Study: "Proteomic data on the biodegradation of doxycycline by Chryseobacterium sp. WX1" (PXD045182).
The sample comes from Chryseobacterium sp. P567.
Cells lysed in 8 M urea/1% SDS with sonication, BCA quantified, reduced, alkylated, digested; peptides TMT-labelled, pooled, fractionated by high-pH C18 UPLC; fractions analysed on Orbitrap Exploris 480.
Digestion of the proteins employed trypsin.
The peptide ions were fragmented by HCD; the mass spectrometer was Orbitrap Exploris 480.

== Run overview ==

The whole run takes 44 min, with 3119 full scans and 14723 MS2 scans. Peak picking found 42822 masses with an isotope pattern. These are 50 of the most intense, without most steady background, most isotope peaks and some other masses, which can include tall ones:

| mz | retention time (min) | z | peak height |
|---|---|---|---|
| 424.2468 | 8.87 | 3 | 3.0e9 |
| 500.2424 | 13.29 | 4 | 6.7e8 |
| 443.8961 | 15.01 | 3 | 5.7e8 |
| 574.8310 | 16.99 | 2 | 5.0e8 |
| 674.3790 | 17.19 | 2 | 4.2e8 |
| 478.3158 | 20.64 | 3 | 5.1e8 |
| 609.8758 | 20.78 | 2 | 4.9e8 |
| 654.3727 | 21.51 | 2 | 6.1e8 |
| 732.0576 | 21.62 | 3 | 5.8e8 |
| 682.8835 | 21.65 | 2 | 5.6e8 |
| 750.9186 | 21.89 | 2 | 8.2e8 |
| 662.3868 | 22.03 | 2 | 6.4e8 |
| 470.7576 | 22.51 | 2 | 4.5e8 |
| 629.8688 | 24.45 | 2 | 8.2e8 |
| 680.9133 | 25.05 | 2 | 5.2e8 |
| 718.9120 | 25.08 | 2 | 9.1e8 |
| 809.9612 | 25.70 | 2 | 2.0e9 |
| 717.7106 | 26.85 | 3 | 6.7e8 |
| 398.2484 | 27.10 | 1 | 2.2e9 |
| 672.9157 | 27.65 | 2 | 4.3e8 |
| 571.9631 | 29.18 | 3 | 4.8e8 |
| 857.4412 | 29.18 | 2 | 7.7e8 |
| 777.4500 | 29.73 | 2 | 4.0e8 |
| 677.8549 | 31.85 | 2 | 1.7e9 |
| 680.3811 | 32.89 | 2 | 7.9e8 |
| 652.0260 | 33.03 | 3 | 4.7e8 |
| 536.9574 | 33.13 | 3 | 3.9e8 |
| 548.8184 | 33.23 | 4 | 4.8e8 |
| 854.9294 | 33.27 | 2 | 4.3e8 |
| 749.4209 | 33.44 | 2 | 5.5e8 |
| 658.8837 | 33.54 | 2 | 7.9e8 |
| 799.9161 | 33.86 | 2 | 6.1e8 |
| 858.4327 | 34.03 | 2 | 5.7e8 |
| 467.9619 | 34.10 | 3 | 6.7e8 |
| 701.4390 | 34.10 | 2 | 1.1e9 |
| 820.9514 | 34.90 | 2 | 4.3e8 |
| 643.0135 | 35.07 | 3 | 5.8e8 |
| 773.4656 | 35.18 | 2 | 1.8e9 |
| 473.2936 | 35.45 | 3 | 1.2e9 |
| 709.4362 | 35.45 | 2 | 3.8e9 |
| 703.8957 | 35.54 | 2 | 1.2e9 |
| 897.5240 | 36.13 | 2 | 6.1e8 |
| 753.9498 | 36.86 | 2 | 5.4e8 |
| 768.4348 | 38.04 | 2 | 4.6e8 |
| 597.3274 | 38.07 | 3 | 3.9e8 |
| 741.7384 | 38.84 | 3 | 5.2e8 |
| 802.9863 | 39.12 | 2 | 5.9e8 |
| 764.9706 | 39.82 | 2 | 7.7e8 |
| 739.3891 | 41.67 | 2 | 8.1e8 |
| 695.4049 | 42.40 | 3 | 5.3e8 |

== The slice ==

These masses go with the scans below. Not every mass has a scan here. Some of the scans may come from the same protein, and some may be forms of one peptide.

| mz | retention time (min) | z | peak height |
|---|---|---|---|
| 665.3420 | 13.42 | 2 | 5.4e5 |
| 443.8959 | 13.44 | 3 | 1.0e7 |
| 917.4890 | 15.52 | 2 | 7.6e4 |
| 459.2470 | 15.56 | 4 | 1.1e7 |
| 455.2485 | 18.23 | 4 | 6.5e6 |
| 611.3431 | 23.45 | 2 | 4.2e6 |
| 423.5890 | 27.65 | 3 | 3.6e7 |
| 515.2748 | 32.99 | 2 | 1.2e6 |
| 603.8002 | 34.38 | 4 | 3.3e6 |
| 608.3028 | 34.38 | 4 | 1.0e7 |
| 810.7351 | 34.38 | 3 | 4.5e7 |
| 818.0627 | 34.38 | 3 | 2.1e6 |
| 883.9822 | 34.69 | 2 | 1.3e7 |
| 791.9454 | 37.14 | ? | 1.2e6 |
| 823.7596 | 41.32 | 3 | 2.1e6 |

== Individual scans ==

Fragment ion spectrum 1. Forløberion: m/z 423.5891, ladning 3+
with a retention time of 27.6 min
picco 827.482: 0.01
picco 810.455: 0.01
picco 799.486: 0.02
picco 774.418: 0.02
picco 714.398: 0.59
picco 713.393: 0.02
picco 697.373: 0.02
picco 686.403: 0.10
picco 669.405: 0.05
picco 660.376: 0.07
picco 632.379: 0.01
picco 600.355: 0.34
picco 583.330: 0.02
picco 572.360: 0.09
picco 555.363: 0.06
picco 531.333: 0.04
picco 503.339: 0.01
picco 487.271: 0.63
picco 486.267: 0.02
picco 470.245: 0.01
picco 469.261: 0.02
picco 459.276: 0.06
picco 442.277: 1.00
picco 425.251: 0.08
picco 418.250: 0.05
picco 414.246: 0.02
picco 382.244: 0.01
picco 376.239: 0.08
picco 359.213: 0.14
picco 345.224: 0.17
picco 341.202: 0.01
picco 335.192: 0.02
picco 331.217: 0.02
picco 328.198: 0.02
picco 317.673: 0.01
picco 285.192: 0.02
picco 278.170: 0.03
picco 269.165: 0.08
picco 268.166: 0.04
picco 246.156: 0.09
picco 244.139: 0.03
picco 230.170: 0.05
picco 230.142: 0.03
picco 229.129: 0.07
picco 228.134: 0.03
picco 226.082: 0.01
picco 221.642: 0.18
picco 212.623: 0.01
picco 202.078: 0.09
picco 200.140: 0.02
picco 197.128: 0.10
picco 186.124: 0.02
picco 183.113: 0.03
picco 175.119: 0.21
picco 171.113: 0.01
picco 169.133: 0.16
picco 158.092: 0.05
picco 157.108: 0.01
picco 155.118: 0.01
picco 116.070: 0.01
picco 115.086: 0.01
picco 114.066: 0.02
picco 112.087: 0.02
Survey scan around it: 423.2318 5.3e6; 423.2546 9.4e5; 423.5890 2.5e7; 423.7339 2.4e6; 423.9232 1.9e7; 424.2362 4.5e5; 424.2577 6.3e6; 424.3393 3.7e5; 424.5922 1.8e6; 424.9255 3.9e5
Call: [TMT6plex]-EQLNIPVAR, almost certain
Source protein: RNA polymerase sigma-54 factor (rpoN, A0A411DJT4, Chryseobacterium indologenes)
Fragment ions: y4+ (442.277); b2+ (487.271); b4+ (714.398); b3+ (600.355); y1+ (175.119); y4++ (221.642); y3+ (345.224); internal PV-CO (169.133); b1+ (359.213); a4+ (686.403); internal PV (197.128); y2+ (246.156); a3+ (572.360); y4-NH3+ (425.251); y2-NH3+ (229.129); y5+ (555.363); a2+ (459.276); y6+ (669.405); cleaved tag (230.170); y1-NH3+ (158.092); internal PVA (268.166); internal LN (228.134); a1+ (331.217); b4-NH3+ (697.373); internal LN-CO (200.140); y3-NH3+ (328.198); b3-NH3+ (583.330); a5+ (799.486); b2-H2O+ (469.261); immonium R-NH3 (112.087); b5+ (827.482); b2-NH3+ (470.245); y1-H2O+ (157.108); internal VA (171.113); b5-NH3+ (810.455)

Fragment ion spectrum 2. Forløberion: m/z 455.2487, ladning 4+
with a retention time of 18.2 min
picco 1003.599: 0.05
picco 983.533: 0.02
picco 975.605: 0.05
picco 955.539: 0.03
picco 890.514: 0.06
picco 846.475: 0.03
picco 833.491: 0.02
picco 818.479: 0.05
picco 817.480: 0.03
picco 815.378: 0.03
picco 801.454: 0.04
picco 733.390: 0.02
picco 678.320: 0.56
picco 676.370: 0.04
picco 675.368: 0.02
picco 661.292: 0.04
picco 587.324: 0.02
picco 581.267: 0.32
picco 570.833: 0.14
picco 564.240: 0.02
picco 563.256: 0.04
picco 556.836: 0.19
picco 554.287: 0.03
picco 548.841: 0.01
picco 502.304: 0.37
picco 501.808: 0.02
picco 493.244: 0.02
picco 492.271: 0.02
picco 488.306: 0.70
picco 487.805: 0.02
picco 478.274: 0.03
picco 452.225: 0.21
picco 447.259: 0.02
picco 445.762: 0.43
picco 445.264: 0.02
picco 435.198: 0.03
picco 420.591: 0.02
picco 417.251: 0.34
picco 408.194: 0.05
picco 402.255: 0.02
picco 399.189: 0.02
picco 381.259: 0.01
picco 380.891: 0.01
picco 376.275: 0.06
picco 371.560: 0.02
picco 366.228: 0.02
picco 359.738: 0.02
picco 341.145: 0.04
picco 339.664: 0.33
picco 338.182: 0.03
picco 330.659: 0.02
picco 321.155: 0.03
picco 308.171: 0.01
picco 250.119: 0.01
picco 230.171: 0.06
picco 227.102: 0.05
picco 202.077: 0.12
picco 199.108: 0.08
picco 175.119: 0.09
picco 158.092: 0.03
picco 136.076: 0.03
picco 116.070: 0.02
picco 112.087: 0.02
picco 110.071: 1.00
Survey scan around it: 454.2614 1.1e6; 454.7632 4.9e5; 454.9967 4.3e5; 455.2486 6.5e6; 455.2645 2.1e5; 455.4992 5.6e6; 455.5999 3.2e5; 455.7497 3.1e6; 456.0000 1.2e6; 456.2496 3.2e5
Call: [TMT6plex]-MK[TMT6plex]N[Deamidated]GIHPENYR, almost certain
Source protein: Large ribosomal subunit protein bL31B (rpmE2, A0A1Z3W578, Chryseobacterium indologenes)
Fragment ions: immonium H (110.071); y5+ (678.320); b4++ (445.762); b5++ (502.304); b3++ (417.251); y5++ (339.664); y4+ (581.267); y3+ (452.225); b6++ (570.833); y1+ (175.119); internal PE-CO (199.108); cleaved tag (230.171); b4+ (890.514); a5+ (975.605); y6++ (408.194); internal PE (227.102); b5+ (1003.599); internal PEN (341.145); y4-H2O+ (563.256); y5-NH3+ (661.292); y2+ (338.182); immonium Y (136.076); y3-NH3+ (435.198); y6+ (815.378); y1-NH3+ (158.092); y2-NH3+ (321.155); y5-H2O++ (330.659); y6-H2O++ (399.189); y8++ (493.244); b3+ (833.491); b2++ (359.738); y4-NH3+ (564.240); b8-NH3++ (675.368); immonium R-NH3 (112.087); internal GIH (308.171); b6+++ (380.891)

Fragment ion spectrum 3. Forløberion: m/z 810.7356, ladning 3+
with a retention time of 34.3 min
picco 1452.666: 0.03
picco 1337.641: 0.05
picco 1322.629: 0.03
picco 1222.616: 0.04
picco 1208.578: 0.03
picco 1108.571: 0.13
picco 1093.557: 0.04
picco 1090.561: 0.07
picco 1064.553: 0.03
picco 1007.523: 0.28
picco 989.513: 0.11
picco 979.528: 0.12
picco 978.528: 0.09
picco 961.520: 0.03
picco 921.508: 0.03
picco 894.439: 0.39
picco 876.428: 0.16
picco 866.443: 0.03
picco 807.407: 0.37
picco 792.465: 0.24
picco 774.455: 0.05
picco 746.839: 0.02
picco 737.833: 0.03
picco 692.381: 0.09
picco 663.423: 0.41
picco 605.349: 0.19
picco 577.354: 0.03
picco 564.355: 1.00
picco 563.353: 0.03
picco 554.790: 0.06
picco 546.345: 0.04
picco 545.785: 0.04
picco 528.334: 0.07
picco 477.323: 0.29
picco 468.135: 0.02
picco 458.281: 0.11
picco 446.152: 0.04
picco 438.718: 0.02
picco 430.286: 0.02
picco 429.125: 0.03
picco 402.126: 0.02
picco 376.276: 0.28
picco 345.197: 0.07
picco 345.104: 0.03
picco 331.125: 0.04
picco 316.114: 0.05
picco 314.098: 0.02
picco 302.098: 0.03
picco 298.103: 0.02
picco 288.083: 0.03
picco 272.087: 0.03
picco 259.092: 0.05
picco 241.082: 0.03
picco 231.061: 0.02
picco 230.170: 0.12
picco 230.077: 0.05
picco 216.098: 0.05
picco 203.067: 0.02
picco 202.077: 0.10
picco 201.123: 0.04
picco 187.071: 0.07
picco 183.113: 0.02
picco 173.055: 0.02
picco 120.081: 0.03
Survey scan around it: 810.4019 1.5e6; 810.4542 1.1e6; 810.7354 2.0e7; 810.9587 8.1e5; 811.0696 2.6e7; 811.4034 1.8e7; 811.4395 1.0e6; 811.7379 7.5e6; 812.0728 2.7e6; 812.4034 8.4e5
Call: [TMT6plex]-DLFSDSLTNDDGEEVSTK[TMT6plex], almost certain
Source protein: RNA polymerase sigma-54 factor (rpoN, A0A411DJT4, Chryseobacterium indologenes)
Fragment ions: y3+ (564.355); y4+ (663.423); b6+ (894.439); b5+ (807.407); y2+ (477.323); y1+ (376.276); b7+ (1007.523); y5+ (792.465); b3+ (605.349); b6-H2O+ (876.428); b8+ (1108.571); cleaved tag (230.170); a7+ (979.528); b2+ (458.281); b7-H2O+ (989.513); b4+ (692.381); y7+ (978.528); b8-H2O+ (1090.561); b1+ (345.197); internal GE (187.071); internal ND (230.077); internal TN (216.098); internal GEE (316.114); y5-H2O+ (774.455); b10+ (1337.641); internal EE (259.092); b9+ (1222.616); y8+ (1093.557); y3-H2O+ (546.345); internal TNDD (446.152); internal TND (331.125); internal SL (201.123); b11+ (1452.666); internal DGE (302.098); internal NDD (345.104); a6+ (866.443); y6+ (921.508); y9+ (1208.578); internal EE-H2O (241.082); a3+ (577.354); y10+ (1322.629); internal DDG (288.083); immonium F (120.081); a2+ (430.286); internal DG (173.055); internal SL-H2O (183.113); internal GEE-H2O (298.103); internal DD (231.061); internal SD (203.067); internal NDDG (402.126)

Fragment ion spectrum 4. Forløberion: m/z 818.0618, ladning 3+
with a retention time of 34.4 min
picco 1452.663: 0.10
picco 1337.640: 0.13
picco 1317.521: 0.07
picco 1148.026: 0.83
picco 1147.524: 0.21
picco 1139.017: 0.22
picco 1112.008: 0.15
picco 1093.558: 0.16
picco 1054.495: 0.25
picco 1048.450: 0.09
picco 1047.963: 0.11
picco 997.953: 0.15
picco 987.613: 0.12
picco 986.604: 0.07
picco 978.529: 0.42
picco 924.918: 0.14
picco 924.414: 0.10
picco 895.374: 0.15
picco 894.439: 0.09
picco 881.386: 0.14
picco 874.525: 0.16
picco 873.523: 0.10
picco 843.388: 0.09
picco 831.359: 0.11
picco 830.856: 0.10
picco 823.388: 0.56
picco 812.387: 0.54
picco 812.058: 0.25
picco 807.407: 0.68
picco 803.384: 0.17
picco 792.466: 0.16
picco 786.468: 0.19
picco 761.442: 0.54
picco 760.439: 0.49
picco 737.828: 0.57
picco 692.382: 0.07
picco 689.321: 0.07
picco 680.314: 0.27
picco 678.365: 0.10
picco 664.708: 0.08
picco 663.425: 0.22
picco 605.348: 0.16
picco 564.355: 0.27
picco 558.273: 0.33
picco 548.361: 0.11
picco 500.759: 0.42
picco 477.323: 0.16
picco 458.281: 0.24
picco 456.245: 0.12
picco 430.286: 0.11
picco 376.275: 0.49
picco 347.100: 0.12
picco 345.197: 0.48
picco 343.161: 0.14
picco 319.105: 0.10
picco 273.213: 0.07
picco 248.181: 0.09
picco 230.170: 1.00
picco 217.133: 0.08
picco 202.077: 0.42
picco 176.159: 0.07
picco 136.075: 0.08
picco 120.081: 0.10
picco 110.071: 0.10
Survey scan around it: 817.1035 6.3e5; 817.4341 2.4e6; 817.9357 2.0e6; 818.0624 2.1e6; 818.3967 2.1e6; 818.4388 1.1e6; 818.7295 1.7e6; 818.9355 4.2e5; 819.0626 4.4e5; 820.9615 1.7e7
Call: unknown

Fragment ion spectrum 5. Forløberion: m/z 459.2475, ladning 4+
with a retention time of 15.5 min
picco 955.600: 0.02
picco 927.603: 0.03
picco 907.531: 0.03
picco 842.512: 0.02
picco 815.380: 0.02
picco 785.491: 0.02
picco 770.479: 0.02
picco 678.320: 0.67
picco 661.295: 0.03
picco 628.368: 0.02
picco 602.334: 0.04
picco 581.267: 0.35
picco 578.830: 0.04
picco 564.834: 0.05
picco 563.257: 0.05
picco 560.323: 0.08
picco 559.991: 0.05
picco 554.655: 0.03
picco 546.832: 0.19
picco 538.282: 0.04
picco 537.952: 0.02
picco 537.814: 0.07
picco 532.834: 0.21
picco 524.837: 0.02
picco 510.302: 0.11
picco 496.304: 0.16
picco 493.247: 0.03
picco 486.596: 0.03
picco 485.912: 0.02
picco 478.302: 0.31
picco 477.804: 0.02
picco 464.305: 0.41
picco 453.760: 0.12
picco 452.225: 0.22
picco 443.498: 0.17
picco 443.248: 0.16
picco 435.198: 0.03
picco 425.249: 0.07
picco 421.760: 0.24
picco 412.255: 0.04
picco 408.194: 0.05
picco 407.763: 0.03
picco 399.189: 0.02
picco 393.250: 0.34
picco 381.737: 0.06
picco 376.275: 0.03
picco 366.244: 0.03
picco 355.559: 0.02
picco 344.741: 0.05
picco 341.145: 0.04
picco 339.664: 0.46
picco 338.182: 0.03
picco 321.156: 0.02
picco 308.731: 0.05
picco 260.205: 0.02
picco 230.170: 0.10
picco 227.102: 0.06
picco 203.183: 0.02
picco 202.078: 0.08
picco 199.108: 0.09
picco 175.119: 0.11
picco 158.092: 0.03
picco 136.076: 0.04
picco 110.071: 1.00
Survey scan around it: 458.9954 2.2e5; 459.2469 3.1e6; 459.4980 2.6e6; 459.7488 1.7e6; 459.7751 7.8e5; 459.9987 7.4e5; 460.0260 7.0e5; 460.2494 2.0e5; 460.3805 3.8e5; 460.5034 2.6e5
Relative to scan 2, this peptide measures about 16.00 Da heavier. The peaks in common include scan 2's y2+, y3+, y4+, y5+, y5++, y6+, y6++ and y8++. Moved by the same mass, divided by the ion's charge: scan 2's b3++ to 425.249, b4++ to 453.760, b5++ to 510.302, b6++ to 578.830.
Call: [TMT6plex]-M[Oxidation]K[TMT6plex]N[Deamidated]GIHPENYR, almost certain
Source protein: Large ribosomal subunit protein bL31B (rpmE2, A0A1Z3W578, Chryseobacterium indologenes)
Fragment ions: immonium H (110.071); y5+ (678.320); y5++ (339.664); y4+ (581.267); y3+ (452.225); p-CH4SO++++ isotope (443.498); p-CH4SO++++ (443.248); b4++ (453.760); y1+ (175.119); b5++ (510.302); cleaved tag (230.170); internal PE-CO (199.108); b3++ (425.249); internal PE (227.102); y6++ (408.194); y4-H2O+ (563.257); b6++ (578.830); immonium Y (136.076); internal PEN (341.145); y10+++ (486.596); y8++ (493.247); y2+ (338.182); y3-NH3+ (435.198); y5-NH3+ (661.295); y1-NH3+ (158.092); y2-NH3+ (321.156); b4-CH4SO+ (842.512); y6+ (815.380); y6-H2O++ (399.189); b5-CH4SO+ (955.600); b3-CH4SO+ (785.491)

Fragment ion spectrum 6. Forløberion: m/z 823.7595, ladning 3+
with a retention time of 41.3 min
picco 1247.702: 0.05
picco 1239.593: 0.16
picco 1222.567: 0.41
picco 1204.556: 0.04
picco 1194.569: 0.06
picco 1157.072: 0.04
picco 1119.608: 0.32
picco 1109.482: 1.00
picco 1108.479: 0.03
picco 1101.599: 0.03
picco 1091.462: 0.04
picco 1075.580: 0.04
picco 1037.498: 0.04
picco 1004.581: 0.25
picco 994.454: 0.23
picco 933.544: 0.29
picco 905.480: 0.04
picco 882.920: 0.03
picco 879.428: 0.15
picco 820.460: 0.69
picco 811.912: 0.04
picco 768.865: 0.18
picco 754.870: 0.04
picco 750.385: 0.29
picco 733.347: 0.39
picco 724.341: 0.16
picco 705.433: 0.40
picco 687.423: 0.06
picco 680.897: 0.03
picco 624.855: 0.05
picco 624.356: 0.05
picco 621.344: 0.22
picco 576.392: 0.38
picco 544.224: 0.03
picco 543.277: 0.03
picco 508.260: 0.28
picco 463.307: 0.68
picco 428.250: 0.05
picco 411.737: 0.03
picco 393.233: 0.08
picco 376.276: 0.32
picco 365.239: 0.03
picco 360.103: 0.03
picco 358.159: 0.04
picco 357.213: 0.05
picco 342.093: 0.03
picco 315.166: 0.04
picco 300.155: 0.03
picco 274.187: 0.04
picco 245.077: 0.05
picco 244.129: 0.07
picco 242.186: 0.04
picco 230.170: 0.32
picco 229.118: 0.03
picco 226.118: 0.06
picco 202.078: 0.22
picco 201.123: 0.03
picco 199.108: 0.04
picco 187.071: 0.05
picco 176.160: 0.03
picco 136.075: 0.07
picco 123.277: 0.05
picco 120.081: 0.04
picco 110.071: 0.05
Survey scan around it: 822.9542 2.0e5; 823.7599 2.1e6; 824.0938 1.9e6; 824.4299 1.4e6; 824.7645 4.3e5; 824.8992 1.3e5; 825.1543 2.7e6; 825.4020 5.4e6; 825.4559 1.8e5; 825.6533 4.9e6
Call: YDIEEDDLK[TMT6plex]DALDEISK[TMT6plex], almost certain
Source protein: RNA polymerase sigma-54 factor (rpoN, A0A411DJT4, Chryseobacterium indologenes)
Fragment ions: y5+ (820.460); y2+ (463.307); y4+ (705.433); b10++ (733.347); y3+ (576.392); y8+ (1119.608); cleaved tag (230.170); y1+ (376.276); y6+ (933.544); y7+ (1004.581); b11++ (768.865); b10-H2O++ (724.341); immonium Y (136.075); y4-H2O+ (687.423); internal ED (245.077); internal DA (187.071); internal DIE (358.159); internal EDD (360.103); internal DAL (300.155); internal DI (229.118); b13++ (882.920); internal IS (201.123); internal EDD-H2O (342.093); y8-H2O+ (1101.599)

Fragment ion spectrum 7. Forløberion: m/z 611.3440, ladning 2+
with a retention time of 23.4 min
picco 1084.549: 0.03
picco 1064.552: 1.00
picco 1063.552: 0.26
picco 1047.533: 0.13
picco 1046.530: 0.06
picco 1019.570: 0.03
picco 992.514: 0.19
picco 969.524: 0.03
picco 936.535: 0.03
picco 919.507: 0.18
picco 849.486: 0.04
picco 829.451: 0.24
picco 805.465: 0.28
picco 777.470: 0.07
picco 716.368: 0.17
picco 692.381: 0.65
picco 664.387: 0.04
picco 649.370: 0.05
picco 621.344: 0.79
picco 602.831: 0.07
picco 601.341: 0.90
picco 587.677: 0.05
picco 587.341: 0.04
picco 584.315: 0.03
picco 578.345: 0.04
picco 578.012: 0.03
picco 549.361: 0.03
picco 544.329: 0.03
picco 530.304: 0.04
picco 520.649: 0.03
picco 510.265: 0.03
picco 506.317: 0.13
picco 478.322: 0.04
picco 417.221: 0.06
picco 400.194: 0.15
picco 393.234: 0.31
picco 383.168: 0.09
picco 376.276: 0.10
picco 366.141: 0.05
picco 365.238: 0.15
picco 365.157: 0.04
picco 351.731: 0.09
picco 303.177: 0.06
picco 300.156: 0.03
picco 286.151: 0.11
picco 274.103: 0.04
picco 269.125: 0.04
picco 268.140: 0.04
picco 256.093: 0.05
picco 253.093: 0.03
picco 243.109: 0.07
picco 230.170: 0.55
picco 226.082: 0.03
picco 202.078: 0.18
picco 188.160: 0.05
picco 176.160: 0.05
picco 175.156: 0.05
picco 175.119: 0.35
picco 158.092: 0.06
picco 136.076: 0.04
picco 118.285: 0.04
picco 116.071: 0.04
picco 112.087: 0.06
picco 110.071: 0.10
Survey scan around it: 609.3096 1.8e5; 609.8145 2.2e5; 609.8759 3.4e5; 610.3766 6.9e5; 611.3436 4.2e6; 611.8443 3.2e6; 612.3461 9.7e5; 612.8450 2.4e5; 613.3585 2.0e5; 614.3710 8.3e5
Call: [TMT6plex]-YIDAINQR, almost certain
Source protein: RNA polymerase sigma-54 factor (rpoN, A0A411DJT4, Chryseobacterium indologenes)
Fragment ions: y5+ (601.341); b3+ (621.344); b4+ (692.381); cleaved tag (230.170); y1+ (175.119); b1+ (393.234); b5+ (805.465); y7+ (829.451); b6+ (919.507); y6+ (716.368); y3-NH3+ (400.194); a1+ (365.238); b2+ (506.317); y2-NH3+ (286.151); p-NH3++ (602.831); a5+ (777.470); internal NQ (243.109); y1-NH3+ (158.092); immonium R-NH3 (112.087); y2+ (303.177); y3+ (417.221); a2+ (478.322); immonium Y (136.076); a4+ (664.387); y4+ (530.304); internal IDA (300.156); y5-NH3+ (584.315)

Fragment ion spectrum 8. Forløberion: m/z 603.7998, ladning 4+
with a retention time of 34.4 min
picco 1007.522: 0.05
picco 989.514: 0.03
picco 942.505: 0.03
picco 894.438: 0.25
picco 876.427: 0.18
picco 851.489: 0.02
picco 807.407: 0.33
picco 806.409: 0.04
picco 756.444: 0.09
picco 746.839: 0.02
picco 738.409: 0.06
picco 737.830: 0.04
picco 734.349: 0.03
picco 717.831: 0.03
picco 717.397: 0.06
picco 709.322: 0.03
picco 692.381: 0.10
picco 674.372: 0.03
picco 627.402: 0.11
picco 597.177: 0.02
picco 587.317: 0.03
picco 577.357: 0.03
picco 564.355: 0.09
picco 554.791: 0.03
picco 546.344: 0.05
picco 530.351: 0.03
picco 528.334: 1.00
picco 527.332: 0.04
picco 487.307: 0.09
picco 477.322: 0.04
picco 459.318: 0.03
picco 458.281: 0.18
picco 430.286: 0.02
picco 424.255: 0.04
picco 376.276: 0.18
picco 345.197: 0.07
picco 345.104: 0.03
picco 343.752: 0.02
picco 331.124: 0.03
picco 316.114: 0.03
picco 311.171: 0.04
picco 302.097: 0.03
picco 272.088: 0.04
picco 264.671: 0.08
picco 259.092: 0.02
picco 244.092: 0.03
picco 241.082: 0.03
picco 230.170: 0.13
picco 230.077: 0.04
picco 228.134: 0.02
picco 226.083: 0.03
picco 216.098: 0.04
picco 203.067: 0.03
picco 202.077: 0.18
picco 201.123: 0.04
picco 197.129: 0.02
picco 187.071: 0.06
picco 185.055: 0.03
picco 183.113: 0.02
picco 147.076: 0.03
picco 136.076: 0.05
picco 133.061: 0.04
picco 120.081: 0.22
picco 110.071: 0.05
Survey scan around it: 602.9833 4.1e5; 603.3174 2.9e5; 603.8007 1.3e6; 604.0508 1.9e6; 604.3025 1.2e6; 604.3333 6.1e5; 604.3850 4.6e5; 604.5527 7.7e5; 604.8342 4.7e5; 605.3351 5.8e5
Call: no peptide assigned

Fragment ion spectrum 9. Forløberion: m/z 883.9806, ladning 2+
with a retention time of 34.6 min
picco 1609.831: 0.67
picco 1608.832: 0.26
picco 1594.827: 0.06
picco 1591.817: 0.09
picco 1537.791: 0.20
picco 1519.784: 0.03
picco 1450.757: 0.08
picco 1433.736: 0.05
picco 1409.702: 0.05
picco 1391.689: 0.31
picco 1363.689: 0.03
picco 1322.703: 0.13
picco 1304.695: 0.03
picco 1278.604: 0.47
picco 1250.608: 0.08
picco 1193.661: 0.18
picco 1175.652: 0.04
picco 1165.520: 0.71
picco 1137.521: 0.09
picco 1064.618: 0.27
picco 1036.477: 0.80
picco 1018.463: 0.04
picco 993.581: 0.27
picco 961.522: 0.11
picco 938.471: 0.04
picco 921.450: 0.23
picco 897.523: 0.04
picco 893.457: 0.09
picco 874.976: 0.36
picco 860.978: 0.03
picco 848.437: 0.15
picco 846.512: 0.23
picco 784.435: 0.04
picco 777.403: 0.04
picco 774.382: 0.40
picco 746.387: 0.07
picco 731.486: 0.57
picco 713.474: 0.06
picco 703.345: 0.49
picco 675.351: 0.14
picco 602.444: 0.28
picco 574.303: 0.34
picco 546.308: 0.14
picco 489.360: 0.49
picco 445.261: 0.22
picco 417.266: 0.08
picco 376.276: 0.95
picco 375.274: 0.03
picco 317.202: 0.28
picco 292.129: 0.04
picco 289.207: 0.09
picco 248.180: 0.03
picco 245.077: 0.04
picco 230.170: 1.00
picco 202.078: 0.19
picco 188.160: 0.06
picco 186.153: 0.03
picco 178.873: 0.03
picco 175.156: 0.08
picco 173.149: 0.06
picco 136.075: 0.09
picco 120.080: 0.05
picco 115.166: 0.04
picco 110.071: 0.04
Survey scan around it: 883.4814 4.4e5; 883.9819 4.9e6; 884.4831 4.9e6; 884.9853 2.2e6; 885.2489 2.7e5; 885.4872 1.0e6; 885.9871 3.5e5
Call: [TMT6plex]-SQEEAFDEIIK[TMT6plex], almost certain
Source protein: Hydroxymethylglutaryl-CoA lyase (EG352_15390, A0A1Z3W6E8, Chryseobacterium indologenes)
Fragment ions: cleaved tag (230.170); y1+ (376.276); b7+ (1036.477); b8+ (1165.520); y4+ (731.486); b4+ (703.345); y2+ (489.360); b9+ (1278.604); b5+ (774.382); p-H2O++ (874.976); b3+ (574.303); b10+ (1391.689); b1+ (317.202); y3+ (602.444); y7+ (1064.618); y6+ (993.581); y5+ (846.512); b6+ (921.450); b2+ (445.261); y8+ (1193.661); a3+ (546.308); a4+ (675.351); y9+ (1322.703); a1+ (289.207); a6+ (893.457); a8+ (1137.521); y10+ (1450.757); a2+ (417.266); a9+ (1250.608); a5+ (746.387); y4-H2O+ (713.474); immonium F (120.080); y10-NH3+ (1433.736); y8-H2O+ (1175.652); internal DE (245.077); b7-H2O+ (1018.463); a10+ (1363.689); y9-H2O+ (1304.695)

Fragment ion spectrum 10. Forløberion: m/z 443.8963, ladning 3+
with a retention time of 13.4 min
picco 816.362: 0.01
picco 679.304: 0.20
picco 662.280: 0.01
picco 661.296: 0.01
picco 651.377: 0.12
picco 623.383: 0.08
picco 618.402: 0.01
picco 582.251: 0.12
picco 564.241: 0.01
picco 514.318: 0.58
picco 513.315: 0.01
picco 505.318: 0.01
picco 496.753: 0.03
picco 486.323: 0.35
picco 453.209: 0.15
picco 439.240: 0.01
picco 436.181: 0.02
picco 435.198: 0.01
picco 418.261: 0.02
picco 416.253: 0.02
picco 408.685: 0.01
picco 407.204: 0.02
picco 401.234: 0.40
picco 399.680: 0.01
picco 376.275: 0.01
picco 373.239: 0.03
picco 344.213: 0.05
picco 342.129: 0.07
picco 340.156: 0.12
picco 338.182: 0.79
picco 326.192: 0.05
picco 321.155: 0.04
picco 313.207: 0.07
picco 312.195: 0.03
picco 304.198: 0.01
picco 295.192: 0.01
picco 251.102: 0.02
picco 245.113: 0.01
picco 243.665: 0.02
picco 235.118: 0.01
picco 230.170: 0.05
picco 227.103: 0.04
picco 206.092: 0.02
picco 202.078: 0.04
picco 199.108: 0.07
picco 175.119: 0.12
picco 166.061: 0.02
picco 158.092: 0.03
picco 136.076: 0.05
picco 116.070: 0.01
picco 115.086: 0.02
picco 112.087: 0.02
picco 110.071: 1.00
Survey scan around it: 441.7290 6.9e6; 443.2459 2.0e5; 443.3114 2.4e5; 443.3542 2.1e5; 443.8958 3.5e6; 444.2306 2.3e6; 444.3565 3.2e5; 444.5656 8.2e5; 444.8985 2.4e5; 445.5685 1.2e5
Call: [TMT6plex]-NGIHPEN[Deamidated]YR, almost certain
Source protein: Large ribosomal subunit protein bL31B (rpmE2, A0A1Z3W578, Chryseobacterium indologenes)
Fragment ions: immonium H (110.071); y2+ (338.182); b3+ (514.318); b2+ (401.234); a3+ (486.323); y5+ (679.304); y3+ (453.209); y4+ (582.251); b4+ (651.377); y1+ (175.119); y5++ (340.156); a4+ (623.383); internal PE-CO (199.108); internal PEN[Deamidated] (342.129); b1+ (344.213); cleaved tag (230.170); b4++ (326.192); immonium Y (136.076); y2-NH3+ (321.155); internal PE (227.103); y1-NH3+ (158.092); a2+ (373.239); b7++ (496.753); y3-NH3+ (436.181); immonium R-NH3 (112.087); y4-H2O+ (564.241); b6++ (439.240); y6++ (408.685); internal HP (235.118); y5-NH3+ (662.280); y6-H2O++ (399.680); y5-H2O+ (661.296); y6+ (816.362); y3-H2O+ (435.198)

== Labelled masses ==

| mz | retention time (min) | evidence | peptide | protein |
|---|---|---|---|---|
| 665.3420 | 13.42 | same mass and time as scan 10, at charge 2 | [TMT6plex]-NGIHPEN[Deamidated]YR | rpmE2 |
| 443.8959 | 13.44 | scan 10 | [TMT6plex]-NGIHPEN[Deamidated]YR | rpmE2 |
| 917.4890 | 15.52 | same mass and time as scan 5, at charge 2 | [TMT6plex]-M[Oxidation]K[TMT6plex]N[Deamidated]GIHPENYR | rpmE2 |
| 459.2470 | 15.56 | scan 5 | [TMT6plex]-M[Oxidation]K[TMT6plex]N[Deamidated]GIHPENYR | rpmE2 |
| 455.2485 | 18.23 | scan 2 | [TMT6plex]-MK[TMT6plex]N[Deamidated]GIHPENYR | rpmE2 |
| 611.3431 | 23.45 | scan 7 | [TMT6plex]-YIDAINQR | rpoN |
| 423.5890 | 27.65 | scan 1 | [TMT6plex]-EQLNIPVAR | rpoN |
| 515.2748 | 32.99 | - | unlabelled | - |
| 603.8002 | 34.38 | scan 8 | unlabelled | - |
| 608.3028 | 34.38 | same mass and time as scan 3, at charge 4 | [TMT6plex]-DLFSDSLTNDDGEEVSTK[TMT6plex] | rpoN |
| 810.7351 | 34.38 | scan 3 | [TMT6plex]-DLFSDSLTNDDGEEVSTK[TMT6plex] | rpoN |
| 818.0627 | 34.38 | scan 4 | unlabelled | - |
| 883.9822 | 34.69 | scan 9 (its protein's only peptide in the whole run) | [TMT6plex]-SQEEAFDEIIK[TMT6plex] | Hydroxymethylglutaryl-CoA lyase (A0A1Z3W6E8) (rests on one peptide) |
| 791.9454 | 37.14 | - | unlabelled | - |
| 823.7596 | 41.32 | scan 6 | YDIEEDDLK[TMT6plex]DALDEISK[TMT6plex] | rpoN |

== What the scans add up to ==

- Scans 1, 3, 6 and 7: 4 peptides of RNA polymerase sigma-54 factor (rpoN, A0A411DJT4, Chryseobacterium indologenes). These scans cover residues 239-255, 339-346, 412-429 and 474-482 of its 487 residues.
- Scans 2, 5 and 10: 2 peptides of Large ribosomal subunit protein bL31B (rpmE2, A0A1Z3W578, Chryseobacterium indologenes). These scans cover residues 1-11 of its 83 residues.